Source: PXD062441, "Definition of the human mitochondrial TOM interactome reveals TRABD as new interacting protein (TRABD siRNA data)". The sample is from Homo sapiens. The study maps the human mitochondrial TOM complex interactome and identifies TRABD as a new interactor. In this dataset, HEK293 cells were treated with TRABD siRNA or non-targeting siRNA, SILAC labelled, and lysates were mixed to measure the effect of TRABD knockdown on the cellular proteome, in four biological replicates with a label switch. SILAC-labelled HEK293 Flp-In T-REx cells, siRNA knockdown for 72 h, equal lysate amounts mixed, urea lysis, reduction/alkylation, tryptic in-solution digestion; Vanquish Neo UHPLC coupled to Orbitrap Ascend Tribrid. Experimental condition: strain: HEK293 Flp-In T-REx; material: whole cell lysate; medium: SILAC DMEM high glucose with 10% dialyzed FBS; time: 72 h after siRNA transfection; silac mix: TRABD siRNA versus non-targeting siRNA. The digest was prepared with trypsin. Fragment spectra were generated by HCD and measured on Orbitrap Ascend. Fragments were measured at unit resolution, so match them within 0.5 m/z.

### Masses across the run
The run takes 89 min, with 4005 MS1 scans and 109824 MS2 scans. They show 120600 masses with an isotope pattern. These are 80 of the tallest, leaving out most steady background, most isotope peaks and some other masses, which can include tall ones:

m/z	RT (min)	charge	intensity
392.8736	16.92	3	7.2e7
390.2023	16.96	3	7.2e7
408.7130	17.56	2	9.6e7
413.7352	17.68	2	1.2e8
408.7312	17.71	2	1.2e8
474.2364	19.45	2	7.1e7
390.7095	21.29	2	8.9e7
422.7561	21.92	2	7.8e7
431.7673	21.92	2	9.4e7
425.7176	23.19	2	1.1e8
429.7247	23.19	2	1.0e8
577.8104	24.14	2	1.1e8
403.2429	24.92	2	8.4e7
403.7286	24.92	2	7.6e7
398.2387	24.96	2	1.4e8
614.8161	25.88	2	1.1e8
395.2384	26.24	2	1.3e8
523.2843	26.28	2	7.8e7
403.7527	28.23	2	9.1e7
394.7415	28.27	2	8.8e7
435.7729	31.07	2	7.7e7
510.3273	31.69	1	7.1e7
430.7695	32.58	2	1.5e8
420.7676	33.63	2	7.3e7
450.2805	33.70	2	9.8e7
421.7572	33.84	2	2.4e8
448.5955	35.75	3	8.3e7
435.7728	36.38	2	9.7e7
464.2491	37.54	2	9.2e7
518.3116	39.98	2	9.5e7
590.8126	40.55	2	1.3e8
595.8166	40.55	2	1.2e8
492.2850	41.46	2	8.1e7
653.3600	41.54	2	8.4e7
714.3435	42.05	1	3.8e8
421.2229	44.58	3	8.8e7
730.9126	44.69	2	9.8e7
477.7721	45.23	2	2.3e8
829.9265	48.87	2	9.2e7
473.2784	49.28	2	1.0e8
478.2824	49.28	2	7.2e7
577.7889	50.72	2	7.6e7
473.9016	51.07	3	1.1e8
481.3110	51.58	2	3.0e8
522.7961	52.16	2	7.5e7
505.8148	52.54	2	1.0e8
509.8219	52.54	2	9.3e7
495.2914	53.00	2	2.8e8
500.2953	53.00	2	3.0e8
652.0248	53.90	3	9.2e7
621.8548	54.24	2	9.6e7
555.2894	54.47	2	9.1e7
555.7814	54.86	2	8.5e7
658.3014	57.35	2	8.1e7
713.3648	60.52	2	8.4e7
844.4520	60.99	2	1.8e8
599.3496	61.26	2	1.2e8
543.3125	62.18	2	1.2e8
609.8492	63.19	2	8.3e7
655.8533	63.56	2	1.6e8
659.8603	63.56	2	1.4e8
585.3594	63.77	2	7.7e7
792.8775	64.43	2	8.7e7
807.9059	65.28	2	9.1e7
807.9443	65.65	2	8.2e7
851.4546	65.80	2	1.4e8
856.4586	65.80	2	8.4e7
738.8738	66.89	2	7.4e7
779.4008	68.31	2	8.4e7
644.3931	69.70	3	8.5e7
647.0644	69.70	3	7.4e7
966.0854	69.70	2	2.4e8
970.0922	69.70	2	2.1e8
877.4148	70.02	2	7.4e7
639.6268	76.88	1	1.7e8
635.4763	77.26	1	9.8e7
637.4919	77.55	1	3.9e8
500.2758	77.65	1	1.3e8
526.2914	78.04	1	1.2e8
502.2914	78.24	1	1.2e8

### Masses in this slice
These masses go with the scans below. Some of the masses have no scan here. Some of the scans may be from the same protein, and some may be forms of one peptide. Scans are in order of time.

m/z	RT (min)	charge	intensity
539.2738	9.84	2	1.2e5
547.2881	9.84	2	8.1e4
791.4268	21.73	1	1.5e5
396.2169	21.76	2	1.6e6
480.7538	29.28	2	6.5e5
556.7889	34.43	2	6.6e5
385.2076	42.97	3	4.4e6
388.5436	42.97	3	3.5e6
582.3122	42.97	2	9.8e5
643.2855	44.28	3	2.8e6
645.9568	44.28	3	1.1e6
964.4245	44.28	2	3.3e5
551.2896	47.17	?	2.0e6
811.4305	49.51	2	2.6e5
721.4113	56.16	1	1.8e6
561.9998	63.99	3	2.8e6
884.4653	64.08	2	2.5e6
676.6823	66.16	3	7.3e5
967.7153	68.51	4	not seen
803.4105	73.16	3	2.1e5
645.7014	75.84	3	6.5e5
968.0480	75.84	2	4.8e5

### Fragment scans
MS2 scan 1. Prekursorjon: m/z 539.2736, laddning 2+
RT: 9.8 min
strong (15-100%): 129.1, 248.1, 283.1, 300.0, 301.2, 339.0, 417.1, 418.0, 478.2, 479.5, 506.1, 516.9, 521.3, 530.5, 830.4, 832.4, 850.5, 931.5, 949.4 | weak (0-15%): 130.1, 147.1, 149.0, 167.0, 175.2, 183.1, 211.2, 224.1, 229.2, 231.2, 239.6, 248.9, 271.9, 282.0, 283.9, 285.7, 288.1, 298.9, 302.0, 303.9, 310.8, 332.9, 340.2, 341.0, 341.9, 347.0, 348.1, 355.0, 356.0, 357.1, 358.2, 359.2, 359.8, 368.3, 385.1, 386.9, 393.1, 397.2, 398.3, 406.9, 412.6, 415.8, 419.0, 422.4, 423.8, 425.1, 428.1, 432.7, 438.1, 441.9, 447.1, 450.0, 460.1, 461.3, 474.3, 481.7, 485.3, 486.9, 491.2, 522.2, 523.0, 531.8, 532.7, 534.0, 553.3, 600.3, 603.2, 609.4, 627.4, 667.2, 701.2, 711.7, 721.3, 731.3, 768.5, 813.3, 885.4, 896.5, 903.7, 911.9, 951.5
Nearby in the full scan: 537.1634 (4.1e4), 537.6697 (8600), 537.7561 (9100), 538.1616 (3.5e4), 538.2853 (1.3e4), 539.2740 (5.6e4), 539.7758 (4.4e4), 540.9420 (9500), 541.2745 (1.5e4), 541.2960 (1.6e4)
Fragment matches:
y(1)	147.1
y(2)	248.1
y(4)	478.2
y(6)	721.3
y(7)	850.5
y(8)	949.4
b(4)	485.3
b(5)	600.3
b(7)	830.4
b(8)	931.5
y(1)-H2O	129.1
y(3)-H2O	359.2
y(7)-H2O	832.4
b(2)-NH3	211.2
b(3)-H2O	339.0
b(7)-NH3	813.3
precursor-H2O 2+	530.5
Leading candidate: KVEQDTETK
ID confidence: 99%
Could also be: none found

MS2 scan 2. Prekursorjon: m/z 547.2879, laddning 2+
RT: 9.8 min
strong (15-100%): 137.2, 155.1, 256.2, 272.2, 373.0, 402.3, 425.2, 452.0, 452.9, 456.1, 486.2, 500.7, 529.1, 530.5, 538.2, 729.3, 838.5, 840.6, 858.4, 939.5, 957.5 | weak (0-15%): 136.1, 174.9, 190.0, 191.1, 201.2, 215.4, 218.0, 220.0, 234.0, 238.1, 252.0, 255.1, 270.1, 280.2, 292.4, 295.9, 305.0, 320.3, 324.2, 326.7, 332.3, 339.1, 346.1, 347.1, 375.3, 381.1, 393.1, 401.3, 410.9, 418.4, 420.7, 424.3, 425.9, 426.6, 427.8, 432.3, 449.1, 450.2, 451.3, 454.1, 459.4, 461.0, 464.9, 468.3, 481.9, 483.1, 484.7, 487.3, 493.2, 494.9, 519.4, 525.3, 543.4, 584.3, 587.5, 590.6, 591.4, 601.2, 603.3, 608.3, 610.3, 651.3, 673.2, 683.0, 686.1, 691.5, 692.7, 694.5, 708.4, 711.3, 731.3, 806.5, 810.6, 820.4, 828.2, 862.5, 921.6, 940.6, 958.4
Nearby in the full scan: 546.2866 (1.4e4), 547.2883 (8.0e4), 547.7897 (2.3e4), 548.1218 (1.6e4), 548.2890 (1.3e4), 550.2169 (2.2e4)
Fragment matches:
y(1)	155.1
y(2)	256.2
y(4)	486.2
y(5)	601.2
y(6)	729.3
y(7)	858.4
y(8)	957.5
b(4)	493.2
b(5)	608.3
b(7)	838.5
b(8)	939.5
y(1)-H2O	137.2
y(4)-H2O	468.3
y(5)-NH3	584.3
y(6)-H2O	711.3
b(7)-H2O	820.4
precursor-H2O 2+	538.2
y(4) iso1	487.3
b(8) iso1	940.6
y(8) iso1	958.4
Leading candidate: K[Label:13C(6)15N(2)]VEQDTETK[Label:13C(6)15N(2)]
ID confidence: 99%
Could also be: none found

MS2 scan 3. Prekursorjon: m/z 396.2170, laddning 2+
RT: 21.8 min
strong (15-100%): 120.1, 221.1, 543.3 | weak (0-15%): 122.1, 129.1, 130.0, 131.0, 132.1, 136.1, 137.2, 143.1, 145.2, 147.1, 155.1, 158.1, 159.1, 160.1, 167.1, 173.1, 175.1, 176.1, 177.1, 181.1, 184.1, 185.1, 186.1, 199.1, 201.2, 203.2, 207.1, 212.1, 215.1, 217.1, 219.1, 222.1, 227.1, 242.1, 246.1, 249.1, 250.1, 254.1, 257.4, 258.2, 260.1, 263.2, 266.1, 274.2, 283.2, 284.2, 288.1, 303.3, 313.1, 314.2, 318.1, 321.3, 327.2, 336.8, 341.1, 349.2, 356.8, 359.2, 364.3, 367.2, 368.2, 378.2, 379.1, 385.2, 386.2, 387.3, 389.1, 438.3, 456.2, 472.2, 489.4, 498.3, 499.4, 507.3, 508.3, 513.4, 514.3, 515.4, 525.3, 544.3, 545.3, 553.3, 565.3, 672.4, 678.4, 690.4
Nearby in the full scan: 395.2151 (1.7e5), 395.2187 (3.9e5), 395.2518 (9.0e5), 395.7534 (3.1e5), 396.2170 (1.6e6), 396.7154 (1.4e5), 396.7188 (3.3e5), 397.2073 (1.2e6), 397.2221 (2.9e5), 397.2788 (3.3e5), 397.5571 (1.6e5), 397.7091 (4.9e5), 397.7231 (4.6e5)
Fragment matches:
y(1)	185.1
y(2)	284.2
y(3)	385.2
y(4)	456.2
y(5)	543.3
y(6)	690.4
b(2)	249.1
y(1)-H2O	167.1
y(2)-H2O	266.1
y(3)-H2O	367.2
y(4)-H2O	438.3
y(5)-H2O	525.3
y(6)-H2O	672.4
a(2)	221.1
F immonium	120.1
y(3) iso1	386.2
y(5) iso1	544.3
Leading candidate: TFSATVR[Label:13C(6)15N(4)]
ID confidence: 99%
Could also be: none found

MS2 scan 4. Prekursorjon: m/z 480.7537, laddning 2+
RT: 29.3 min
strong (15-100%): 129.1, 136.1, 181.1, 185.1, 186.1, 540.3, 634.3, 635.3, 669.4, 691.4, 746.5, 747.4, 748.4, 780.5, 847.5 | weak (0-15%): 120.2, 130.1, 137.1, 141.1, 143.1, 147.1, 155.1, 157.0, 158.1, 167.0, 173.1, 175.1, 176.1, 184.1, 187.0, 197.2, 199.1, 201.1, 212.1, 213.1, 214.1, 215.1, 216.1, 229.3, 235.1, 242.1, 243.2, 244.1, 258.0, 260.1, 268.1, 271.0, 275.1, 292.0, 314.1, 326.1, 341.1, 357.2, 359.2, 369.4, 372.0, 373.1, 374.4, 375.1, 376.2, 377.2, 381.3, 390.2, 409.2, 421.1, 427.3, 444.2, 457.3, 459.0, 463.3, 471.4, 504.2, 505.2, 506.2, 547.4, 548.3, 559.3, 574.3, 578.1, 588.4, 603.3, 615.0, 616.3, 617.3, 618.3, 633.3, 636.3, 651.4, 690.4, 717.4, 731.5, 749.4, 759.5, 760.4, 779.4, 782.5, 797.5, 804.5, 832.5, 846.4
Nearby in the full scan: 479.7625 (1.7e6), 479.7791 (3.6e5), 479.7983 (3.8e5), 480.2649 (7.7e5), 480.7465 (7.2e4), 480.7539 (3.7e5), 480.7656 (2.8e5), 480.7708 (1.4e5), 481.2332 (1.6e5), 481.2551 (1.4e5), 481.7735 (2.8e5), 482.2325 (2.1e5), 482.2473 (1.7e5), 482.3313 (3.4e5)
Fragment matches:
y(1)	185.1
y(2)	314.1
y(3)	427.3
y(4)	540.3
y(5)	669.4
y(6)	797.5
b(2)	292.0
b(3)	421.1
y(3)-H2O	409.2
y(5)-H2O	651.4
y(6)-H2O	779.4
b(2)-NH3	275.1
b(6)-NH3	759.5
a(6)	748.4
Leading candidate: YQELLER[Label:13C(6)15N(4)]
ID confidence: 99%
Could also be: none found

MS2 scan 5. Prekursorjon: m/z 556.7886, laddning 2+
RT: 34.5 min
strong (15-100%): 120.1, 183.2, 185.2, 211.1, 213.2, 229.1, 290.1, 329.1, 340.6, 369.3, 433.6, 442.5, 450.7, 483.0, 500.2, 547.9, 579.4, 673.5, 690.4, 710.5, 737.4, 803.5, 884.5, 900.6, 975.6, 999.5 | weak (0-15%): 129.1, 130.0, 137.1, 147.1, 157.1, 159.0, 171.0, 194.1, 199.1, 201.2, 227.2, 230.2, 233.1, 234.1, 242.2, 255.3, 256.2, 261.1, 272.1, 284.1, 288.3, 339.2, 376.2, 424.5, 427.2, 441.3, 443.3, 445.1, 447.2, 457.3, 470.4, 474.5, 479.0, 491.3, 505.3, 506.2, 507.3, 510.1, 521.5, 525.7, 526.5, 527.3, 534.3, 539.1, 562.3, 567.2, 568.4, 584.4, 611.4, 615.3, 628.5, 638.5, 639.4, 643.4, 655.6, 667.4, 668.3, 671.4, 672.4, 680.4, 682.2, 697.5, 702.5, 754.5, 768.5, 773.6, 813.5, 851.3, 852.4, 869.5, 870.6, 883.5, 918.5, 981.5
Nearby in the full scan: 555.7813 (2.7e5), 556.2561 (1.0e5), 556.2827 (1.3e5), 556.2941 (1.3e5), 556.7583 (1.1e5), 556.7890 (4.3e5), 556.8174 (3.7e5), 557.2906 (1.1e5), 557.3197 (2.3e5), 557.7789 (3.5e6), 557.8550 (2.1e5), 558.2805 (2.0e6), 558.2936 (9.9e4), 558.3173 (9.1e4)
Fragment matches:
y(1)	185.2
y(2)	242.2
y(3)	329.1
y(5)	579.4
y(6)	680.4
y(7)	737.4
y(7) 2+	369.3
y(8)	884.5
y(9)	999.5
y(9) 2+	500.2
b(2)	229.1
b(3)	376.2
b(5)	534.3
b(6)	671.4
y(9)-H2O	981.5
b(2)-H2O	211.1
a(2)	201.2
a(6)	643.4
y(4) or y(8) 2+	442.5
precursor-H2O 2+	547.9
F immonium	120.1
Leading candidate: IDFGTHISGR[Label:13C(6)15N(4)]
ID confidence: 99%
Could also be: none found

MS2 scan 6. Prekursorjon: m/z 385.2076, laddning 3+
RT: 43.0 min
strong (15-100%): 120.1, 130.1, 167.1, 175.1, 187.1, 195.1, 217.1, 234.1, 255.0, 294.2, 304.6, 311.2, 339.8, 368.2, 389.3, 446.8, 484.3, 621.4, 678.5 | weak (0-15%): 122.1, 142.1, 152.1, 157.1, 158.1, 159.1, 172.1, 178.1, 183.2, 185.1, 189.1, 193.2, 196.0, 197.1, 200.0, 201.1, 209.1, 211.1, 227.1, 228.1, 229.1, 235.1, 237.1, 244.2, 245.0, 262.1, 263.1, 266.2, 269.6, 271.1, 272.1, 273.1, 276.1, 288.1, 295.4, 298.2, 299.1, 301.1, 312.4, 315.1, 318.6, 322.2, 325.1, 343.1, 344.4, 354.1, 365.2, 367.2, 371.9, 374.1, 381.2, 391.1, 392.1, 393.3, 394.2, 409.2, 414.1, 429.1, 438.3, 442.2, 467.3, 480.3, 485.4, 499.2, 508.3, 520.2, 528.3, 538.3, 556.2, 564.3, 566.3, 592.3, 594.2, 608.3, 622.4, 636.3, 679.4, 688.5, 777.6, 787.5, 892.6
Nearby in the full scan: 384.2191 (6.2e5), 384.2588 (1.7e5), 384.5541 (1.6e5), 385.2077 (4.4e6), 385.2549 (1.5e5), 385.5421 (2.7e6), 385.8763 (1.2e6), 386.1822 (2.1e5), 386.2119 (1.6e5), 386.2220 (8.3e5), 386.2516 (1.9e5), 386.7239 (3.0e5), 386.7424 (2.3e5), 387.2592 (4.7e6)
Fragment matches:
y(1)	175.1
y(2)	288.1
y(3) 2+	193.2
y(4)	484.3
y(5)	621.4
y(5) 2+	311.2
y(6)	678.5
y(6) 2+	339.8
y(7)	777.6
y(7) 2+	389.3
y(8)	892.6
y(8) 2+	446.8
b(2)	262.1
y(1)-NH3	158.1
y(3)-H2O	367.2
y(3)-NH3	368.2
a(2)	234.1
F immonium	120.1
y(4) iso1	485.4
y(5) iso1	622.4
y(6) iso1	679.4
Leading candidate: NFDVGHVPIR
ID confidence: 99%
Could also be: none found

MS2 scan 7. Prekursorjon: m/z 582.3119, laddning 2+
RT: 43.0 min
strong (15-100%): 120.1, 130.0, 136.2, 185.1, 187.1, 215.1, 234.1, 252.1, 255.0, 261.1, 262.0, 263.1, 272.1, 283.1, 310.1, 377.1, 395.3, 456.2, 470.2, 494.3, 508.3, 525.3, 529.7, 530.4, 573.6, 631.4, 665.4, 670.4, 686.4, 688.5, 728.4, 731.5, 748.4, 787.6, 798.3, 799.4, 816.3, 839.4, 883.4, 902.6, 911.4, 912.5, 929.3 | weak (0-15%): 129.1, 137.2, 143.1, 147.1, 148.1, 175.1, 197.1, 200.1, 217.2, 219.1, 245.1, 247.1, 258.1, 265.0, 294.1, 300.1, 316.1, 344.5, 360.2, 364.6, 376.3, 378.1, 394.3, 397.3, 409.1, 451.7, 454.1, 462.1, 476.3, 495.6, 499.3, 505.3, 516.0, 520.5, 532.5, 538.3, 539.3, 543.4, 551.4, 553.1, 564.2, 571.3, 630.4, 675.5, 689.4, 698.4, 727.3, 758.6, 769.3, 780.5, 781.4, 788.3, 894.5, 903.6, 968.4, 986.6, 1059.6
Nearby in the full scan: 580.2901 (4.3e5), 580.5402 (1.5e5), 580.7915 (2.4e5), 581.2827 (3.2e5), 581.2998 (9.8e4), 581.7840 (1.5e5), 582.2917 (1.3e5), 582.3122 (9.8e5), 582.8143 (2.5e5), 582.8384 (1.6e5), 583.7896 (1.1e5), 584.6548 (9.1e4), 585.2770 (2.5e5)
Compared with scan 6, this peptide measures about 10.01 Da heavier. Recurring here: that scan's b(2). Moved by the same mass: that scan's y(1) to 185.1, y(4) to 494.3, y(5) to 631.4, y(6) to 688.5, y(7) to 787.6.
Fragment matches:
y(1)	185.1
y(3)	395.3
y(4)	494.3
y(5)	631.4
y(6)	688.5
y(7)	787.6
y(8)	902.6
b(2)	262.0
b(3)	377.1
b(7)	769.3
b(2)-NH3	245.1
b(3)-NH3	360.2
a(2)	234.1
b(4) or y(4)-H2O	476.3
precursor-H2O 2+	573.6
F immonium	120.1
b(3) iso1	378.1
y(6) iso1	689.4
y(8) iso1	903.6
Leading candidate: NFDVGHVPIR[Label:13C(6)15N(4)]
ID confidence: 99%
Could also be: none found

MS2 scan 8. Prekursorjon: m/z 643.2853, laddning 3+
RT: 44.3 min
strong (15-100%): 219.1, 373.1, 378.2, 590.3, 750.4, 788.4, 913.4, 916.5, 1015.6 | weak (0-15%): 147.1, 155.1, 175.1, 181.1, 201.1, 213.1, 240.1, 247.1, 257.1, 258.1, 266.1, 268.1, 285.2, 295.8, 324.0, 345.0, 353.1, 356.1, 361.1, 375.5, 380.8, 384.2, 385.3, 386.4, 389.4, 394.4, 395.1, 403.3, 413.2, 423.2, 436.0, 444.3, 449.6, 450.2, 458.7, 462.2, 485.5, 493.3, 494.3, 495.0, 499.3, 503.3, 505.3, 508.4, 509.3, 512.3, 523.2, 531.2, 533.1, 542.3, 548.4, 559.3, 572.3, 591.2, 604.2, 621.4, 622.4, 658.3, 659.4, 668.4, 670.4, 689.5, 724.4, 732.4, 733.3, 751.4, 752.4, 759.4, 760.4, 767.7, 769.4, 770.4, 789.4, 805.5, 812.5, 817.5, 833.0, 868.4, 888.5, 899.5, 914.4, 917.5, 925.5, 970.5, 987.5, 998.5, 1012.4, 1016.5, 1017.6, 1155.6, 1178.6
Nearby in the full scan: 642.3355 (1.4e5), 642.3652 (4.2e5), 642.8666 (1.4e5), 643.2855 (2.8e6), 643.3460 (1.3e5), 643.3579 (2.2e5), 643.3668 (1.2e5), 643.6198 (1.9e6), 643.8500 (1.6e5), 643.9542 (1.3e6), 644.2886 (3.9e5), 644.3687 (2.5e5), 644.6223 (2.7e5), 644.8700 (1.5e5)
Fragment matches:
y(1)	147.1
y(3)	378.2
y(4)	493.3
y(5)	590.3
y(6)	750.4
y(7)	913.4
y(8)	1012.4
b(4)	531.2
b(5)	659.4
b(6)	788.4
b(7)	916.5
b(7) 2+	458.7
b(8)	1015.6
b(9)	1178.6
y(5)-H2O	572.3
y(6)-NH3	733.3
a(2)	219.1
y(4) iso1	494.3
y(5) iso1	591.2
y(6) iso1	751.4
b(6) iso1	789.4
y(7) iso1	914.4
b(7) iso1	917.5
b(8) iso1	1016.5
Leading candidate: FVFHQEQVYC[Carbamidomethyl]PDC[Carbamidomethyl]AK
ID confidence: 99%
Could also be: none found

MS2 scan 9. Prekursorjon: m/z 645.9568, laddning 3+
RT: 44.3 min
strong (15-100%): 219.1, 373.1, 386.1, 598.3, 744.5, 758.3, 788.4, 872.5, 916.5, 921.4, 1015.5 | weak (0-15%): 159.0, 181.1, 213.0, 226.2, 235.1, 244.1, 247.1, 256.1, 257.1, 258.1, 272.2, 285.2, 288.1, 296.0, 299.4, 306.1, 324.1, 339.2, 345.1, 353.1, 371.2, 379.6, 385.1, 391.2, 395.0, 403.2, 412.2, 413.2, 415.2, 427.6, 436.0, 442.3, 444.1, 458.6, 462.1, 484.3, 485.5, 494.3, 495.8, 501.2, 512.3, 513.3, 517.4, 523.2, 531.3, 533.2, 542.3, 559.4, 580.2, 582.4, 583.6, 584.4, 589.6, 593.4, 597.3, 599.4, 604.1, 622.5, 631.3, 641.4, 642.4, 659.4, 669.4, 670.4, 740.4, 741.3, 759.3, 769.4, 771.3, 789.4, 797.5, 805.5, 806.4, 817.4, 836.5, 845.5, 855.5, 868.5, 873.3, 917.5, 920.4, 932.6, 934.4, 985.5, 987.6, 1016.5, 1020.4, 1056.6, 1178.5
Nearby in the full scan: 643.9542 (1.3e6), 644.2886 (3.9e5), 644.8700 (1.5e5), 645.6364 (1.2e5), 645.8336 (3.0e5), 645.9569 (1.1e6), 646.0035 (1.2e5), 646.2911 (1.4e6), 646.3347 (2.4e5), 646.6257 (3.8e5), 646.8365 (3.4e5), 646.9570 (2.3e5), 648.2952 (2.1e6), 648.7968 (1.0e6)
Relative to scan 8, the neutral mass is about 8.01 Da heavier. Recurring here: scan 8's b(4), b(5), b(6), b(7), b(7) 2+, b(8) and b(9). Moved by the same mass: that scan's y(3) to 386.1, y(4) to 501.2, y(5) to 598.3, y(6) to 758.3, y(7) to 921.4.
Fragment matches:
y(2)	226.2
y(3)	386.1
y(4)	501.2
y(5)	598.3
y(6)	758.3
y(6) 2+	379.6
y(7)	921.4
y(8)	1020.4
y(13) 2+	845.5
y(14) 3+	597.3
b(2)	247.1
b(4)	531.3
b(5)	659.4
b(6)	788.4
b(7)	916.5
b(7) 2+	458.6
b(8)	1015.5
b(9)	1178.5
y(6)-H2O	740.4
y(6)-NH3	741.3
b(4)-H2O	513.3
b(5)-H2O	641.4
b(6)-NH3	771.3
a(2)	219.1
y(5) iso1	599.4
y(6) iso1	759.3
b(6) iso1	789.4
b(7) iso1	917.5
b(8) iso1	1016.5
Leading candidate: FVFHQEQVYC[Carbamidomethyl]PDC[Carbamidomethyl]AK[Label:13C(6)15N(2)]
ID confidence: 99%
Could also be: none found

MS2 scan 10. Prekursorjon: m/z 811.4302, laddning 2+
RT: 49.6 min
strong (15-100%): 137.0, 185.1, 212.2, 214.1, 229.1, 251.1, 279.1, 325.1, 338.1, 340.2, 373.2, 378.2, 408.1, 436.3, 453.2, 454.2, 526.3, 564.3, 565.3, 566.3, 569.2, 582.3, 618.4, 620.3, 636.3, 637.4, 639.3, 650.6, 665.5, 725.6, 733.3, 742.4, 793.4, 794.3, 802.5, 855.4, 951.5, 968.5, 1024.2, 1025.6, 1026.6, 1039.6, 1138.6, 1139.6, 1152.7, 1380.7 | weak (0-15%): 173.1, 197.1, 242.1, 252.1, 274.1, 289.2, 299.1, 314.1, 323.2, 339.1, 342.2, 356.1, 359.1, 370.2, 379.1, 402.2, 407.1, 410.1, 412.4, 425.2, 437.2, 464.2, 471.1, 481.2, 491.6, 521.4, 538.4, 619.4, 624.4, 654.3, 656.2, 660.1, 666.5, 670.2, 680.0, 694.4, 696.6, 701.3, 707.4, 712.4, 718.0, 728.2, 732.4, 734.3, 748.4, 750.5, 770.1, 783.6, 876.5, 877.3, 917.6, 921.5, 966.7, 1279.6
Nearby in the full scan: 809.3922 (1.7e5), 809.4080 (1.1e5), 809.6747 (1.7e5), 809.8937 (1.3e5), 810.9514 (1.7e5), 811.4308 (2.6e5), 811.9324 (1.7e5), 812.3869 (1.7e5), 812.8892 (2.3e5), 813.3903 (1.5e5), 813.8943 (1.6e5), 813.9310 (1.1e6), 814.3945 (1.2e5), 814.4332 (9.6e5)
Fragment matches:
y(2)	212.2
y(3)	340.2
y(4)	454.2
y(5)	582.3
y(6)	742.4
y(7)	855.4
y(8)	968.5
y(9)	1039.6
y(10)	1152.7
y(12)	1380.7
b(2)	242.1
b(3)	356.1
b(6)	654.3
y(3)-NH3	323.2
y(4)-H2O	436.3
y(5)-H2O	564.3
y(8)-NH3	951.5
b(4)-NH3	453.2
b(5)-NH3	566.3
b(6)-H2O	636.3
b(7)-NH3	750.5
a(2)	214.1
y(5)-NH3 or b(5)-H2O	565.3
precursor-H2O 2+	802.5
Leading candidate: QLNNLALLC[Carbamidomethyl]QNQGK[Label:13C(6)15N(2)]
ID confidence: 99%
Could also be: none found

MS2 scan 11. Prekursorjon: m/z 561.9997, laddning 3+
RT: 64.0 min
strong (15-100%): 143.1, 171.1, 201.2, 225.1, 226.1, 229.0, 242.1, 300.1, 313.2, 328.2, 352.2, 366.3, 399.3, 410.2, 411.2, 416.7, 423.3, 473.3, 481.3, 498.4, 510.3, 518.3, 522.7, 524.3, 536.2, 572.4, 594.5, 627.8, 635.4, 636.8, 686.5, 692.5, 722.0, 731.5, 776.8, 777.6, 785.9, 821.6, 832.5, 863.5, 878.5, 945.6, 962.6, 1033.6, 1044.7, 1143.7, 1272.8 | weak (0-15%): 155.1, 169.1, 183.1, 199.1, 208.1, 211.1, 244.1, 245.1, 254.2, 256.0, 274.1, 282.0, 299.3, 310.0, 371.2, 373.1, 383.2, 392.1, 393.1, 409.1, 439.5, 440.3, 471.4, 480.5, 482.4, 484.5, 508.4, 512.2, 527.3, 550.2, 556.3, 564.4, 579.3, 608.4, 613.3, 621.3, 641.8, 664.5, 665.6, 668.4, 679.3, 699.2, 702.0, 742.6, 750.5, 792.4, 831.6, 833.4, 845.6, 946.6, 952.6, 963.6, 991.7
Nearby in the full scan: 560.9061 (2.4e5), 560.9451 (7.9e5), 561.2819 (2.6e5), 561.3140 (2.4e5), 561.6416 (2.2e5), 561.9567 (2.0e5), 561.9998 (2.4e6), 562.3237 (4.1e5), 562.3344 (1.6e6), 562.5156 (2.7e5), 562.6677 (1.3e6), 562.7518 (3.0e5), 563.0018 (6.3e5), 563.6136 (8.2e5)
Fragment matches:
y(1)	155.1
y(4)	410.2
y(5)	481.3
y(6)	594.5
y(7)	731.5
y(7) 2+	366.3
y(8)	832.5
y(8) 2+	416.7
y(9)	945.6
y(9) 2+	473.3
y(10)	1044.7
y(10) 2+	522.7
y(11)	1143.7
y(11) 2+	572.4
y(12)	1272.8
y(12) 2+	636.8
y(14) 2+	722.0
y(15) 2+	785.9
b(2)	242.1
y(3) or b(3)	313.2
b(5)-NH3 or y(15) 3+	524.3
y(13) 2+ or b(13) 2+	686.5
precursor-H2O 3+	556.3
y(4) iso1	411.2
y(5) iso1	482.4
y(8) iso1	833.4
y(9) iso1	946.6
Leading candidate: LQAVEVVITHLAPGTK[Label:13C(6)15N(2)]
ID confidence: 99%
Could also be: none found

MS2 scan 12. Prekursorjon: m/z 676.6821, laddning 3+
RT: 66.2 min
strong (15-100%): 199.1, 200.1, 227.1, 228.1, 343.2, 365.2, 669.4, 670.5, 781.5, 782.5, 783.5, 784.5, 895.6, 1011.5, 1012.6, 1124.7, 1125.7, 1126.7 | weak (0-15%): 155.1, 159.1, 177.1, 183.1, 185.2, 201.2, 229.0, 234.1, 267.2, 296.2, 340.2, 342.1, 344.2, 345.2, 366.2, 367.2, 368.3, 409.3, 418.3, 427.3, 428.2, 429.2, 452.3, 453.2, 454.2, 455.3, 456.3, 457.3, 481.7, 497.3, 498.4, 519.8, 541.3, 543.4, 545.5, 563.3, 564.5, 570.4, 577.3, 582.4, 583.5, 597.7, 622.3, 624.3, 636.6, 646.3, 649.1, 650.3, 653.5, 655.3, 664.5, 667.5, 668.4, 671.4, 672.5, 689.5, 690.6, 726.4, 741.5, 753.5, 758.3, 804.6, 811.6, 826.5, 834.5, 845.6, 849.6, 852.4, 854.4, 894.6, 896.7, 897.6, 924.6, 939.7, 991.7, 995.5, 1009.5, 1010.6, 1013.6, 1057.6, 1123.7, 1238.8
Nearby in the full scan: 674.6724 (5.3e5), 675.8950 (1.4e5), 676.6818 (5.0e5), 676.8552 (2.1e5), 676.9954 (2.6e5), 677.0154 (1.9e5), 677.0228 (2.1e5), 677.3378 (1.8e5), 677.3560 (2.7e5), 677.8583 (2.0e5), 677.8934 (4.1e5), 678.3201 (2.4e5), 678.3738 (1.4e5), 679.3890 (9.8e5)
Fragment matches: none made
Leading candidate: none found

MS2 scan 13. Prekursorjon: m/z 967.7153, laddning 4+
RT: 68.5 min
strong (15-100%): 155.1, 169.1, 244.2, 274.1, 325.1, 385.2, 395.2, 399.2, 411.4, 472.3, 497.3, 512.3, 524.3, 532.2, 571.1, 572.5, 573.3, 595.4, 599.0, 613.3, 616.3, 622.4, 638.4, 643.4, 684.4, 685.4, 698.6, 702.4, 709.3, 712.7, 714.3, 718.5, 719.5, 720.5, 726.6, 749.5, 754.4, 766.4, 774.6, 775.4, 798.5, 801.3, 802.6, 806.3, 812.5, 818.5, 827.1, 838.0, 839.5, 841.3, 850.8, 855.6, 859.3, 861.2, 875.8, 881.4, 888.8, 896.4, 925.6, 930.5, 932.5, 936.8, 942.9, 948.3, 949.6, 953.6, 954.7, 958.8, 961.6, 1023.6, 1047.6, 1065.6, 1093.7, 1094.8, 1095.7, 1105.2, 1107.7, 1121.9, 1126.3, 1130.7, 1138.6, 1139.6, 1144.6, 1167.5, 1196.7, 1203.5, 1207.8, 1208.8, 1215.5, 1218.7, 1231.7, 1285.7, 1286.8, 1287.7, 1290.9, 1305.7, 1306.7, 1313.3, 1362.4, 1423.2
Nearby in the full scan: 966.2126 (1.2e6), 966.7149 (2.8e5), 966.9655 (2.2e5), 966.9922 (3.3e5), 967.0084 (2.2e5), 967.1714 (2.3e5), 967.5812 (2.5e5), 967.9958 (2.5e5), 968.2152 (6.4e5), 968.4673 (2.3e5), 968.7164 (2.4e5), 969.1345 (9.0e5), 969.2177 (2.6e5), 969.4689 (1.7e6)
Fragment matches:
y(1)	155.1
y(9)	1047.6
y(9) 2+	524.3
y(10)	1144.6
y(11) 2+	622.4
b(4)	399.2
b(5)	512.3
b(6)	613.3
b(9)	896.4
b(16) 2+	798.5
b(22) 2+	1138.6
b(24) 2+	1231.7
b(25) 2+	1313.3
y(25) 3+ or b(10)	953.6
Leading candidate: GHGFITPADGGPDIFLHISDVEGEYVPVEGDEVTYK[Label:13C(6)15N(2)]
ID confidence: 90%
Could also be: none found

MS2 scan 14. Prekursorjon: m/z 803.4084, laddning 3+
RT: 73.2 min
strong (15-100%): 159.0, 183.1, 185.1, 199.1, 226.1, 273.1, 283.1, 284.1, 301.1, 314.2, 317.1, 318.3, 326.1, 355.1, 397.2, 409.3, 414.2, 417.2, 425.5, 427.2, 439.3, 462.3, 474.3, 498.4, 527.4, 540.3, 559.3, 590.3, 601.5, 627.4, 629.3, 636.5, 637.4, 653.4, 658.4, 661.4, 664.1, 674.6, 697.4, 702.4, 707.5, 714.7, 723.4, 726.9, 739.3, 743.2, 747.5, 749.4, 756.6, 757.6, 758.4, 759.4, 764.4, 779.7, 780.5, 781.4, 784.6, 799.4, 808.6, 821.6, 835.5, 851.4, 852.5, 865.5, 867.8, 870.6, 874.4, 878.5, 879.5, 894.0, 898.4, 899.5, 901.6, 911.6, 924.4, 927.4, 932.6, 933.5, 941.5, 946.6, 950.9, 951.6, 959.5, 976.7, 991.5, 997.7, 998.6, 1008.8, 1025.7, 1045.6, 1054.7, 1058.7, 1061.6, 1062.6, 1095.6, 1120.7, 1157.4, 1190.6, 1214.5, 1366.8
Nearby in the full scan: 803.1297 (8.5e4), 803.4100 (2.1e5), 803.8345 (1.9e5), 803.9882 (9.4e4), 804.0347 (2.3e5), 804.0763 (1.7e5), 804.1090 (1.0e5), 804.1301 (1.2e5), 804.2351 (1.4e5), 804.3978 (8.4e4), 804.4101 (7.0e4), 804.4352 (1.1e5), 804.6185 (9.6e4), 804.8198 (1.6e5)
Fragment matches:
y(1)	185.1
y(4)	427.2
y(5)	540.3
y(6)	653.4
y(7)	781.4
y(8)	852.5
y(9)	951.6
y(13)	1366.8
y(16) 2+	867.8
y(17) 2+	941.5
y(19) 2+	1054.7
b(2)	301.1
b(3)	414.2
b(4)	527.4
b(15) 2+	878.5
b(17) 2+	991.5
y(4)-H2O	409.3
b(2)-H2O	283.1
b(2)-NH3	284.1
b(3)-NH3	397.2
b(9)-H2O	1095.6
a(2)	273.1
W immonium	159.0
Leading candidate: NWLLFAC[Carbamidomethyl]HATNEVAQLIQGGR[Label:13C(6)15N(4)]
ID confidence: 99%
Could also be: none found

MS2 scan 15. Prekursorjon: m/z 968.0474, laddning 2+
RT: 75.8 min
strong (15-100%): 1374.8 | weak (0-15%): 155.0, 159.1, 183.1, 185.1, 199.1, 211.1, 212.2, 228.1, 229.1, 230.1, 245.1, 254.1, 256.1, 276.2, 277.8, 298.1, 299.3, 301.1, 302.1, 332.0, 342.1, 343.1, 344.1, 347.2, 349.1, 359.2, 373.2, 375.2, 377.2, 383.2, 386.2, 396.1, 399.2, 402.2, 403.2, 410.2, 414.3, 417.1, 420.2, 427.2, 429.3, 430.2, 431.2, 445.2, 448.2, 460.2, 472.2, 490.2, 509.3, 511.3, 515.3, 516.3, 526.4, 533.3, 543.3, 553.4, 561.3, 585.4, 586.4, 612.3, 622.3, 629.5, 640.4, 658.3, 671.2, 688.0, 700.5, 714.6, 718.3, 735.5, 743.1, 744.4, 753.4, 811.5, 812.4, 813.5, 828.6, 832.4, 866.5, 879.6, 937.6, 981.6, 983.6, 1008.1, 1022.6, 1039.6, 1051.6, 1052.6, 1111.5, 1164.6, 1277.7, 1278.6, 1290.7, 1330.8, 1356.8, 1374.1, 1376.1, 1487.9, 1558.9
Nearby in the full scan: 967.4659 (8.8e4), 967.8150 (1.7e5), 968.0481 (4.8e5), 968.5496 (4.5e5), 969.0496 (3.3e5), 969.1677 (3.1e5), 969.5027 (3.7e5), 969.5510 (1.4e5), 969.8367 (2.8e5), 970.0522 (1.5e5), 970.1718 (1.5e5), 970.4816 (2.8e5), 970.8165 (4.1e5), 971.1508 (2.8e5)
Fragment matches:
y(1)	185.1
y(3)	410.2
y(4)	511.3
y(8)	937.6
y(9)	1051.6
y(12)	1374.8
y(12) 2+	688.0
y(13)	1487.9
y(13) 2+	744.4
y(14)	1558.9
b(3)	230.1
b(4)	377.2
b(5)	448.2
b(6)	561.3
y(5)-H2O	622.3
b(4)-H2O	359.2
b(5)-H2O	430.2
b(6)-H2O	543.3
b(10)-NH3	981.6
a(5)	420.2
a(6)	533.3
b(5)-H2O iso1	431.2
Leading candidate: TGAFALPILNALLETPQR[Label:13C(6)15N(4)]
ID confidence: 99%
Could also be: none found

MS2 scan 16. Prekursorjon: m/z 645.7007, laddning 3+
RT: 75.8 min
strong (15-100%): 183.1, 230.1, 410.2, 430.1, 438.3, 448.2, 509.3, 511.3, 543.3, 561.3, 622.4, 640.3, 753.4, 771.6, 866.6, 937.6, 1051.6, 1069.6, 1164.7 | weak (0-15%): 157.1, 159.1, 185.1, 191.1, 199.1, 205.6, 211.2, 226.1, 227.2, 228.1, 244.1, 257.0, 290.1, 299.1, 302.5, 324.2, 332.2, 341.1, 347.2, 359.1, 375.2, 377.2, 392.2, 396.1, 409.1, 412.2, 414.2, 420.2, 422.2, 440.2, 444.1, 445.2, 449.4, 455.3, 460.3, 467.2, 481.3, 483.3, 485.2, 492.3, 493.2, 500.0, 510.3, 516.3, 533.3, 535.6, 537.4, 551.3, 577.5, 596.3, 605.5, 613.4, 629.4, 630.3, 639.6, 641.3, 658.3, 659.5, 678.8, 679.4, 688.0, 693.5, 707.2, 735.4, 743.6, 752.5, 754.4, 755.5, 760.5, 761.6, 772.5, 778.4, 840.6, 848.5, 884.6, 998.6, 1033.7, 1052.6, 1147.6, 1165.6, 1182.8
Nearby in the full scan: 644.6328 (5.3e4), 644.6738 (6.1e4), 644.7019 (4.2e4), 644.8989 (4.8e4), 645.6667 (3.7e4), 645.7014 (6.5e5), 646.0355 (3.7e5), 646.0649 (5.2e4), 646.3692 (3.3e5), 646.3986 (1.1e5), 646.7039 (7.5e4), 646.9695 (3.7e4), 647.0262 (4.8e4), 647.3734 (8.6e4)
The same neutral mass as scan 15, in a different charge state and at about the same time. The peaks in common include that scan's b(5), b(6), y(1), y(3), y(4), y(8), y(9) and y(12) 2+.
Fragment matches:
y(1)	185.1
y(3)	410.2
y(4)	511.3
y(5)	640.3
y(6)	753.4
y(7)	866.6
y(8)	937.6
y(9)	1051.6
y(10)	1164.7
y(12) 2+	688.0
b(2)	159.1
b(3)	230.1
b(4)	377.2
b(5)	448.2
b(6)	561.3
b(7)	658.3
b(8)	771.6
b(9)	884.6
b(10)	998.6
b(11)	1069.6
b(12)	1182.8
y(3)-H2O	392.2
y(5)-H2O	622.4
y(7)-H2O	848.5
b(5)-H2O	430.1
b(6)-H2O	543.3
a(6)	533.3
y(11) 2+ or b(13)-H2O 2+	639.6
y(6)-H2O or y(13)-H2O 2+	735.4
b(5) iso1	449.4
y(5) iso1	641.3
b(7) iso1	659.5
y(6) iso1	754.4
b(8) iso1	772.5
y(9) iso1	1052.6
Leading candidate: TGAFALPILNALLETPQR[Label:13C(6)15N(4)]
ID confidence: 99%
Could also be: none found

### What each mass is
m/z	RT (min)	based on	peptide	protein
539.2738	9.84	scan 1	KVEQDTETK	IGF2BP1
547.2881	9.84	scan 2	K[Label:13C(6)15N(2)]VEQDTETK[Label:13C(6)15N(2)]	IGF2BP1
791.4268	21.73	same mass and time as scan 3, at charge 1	TFSATVR[Label:13C(6)15N(4)]	CARHSP1
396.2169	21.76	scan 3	TFSATVR[Label:13C(6)15N(4)]	CARHSP1
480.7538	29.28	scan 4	YQELLER[Label:13C(6)15N(4)]	PAIP1
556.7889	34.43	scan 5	IDFGTHISGR[Label:13C(6)15N(4)]	METAP2
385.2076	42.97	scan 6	NFDVGHVPIR	METAP2
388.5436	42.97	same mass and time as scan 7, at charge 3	NFDVGHVPIR[Label:13C(6)15N(4)]	METAP2
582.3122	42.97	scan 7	NFDVGHVPIR[Label:13C(6)15N(4)]	METAP2
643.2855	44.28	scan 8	FVFHQEQVYC[Carbamidomethyl]PDC[Carbamidomethyl]AK	FHL1 (or a close relative)
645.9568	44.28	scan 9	FVFHQEQVYC[Carbamidomethyl]PDC[Carbamidomethyl]AK[Label:13C(6)15N(2)]	FHL1 (or a close relative)
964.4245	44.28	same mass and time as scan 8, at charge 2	FVFHQEQVYC[Carbamidomethyl]PDC[Carbamidomethyl]AK	FHL1 (or a close relative)
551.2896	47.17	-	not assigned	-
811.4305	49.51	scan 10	QLNNLALLC[Carbamidomethyl]QNQGK[Label:13C(6)15N(2)]	KLC1 (or a close relative)
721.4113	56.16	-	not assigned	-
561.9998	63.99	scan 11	LQAVEVVITHLAPGTK[Label:13C(6)15N(2)]	CARHSP1
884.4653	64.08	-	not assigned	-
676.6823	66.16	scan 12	not assigned	-
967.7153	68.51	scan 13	GHGFITPADGGPDIFLHISDVEGEYVPVEGDEVTYK[Label:13C(6)15N(2)]	CARHSP1
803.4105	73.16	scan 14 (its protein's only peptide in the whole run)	NWLLFAC[Carbamidomethyl]HATNEVAQLIQGGR[Label:13C(6)15N(4)]	MPC1 (rests on one peptide)
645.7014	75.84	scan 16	TGAFALPILNALLETPQR[Label:13C(6)15N(4)]	DDX47
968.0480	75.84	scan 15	TGAFALPILNALLETPQR[Label:13C(6)15N(4)]	DDX47

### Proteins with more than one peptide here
- Scans 3, 11 and 13: 3 peptides of Calcium-regulated heat-stable protein 1 (CARHSP1, Q9Y2V2). These scans cover residues 50-56, 75-110 and 121-136 of its 147 residues.
- Scans 5, 6 and 7: 2 peptides of Methionine aminopeptidase 2 (METAP2, P50579). These scans cover residues 250-259 and 386-395 of its 478 residues.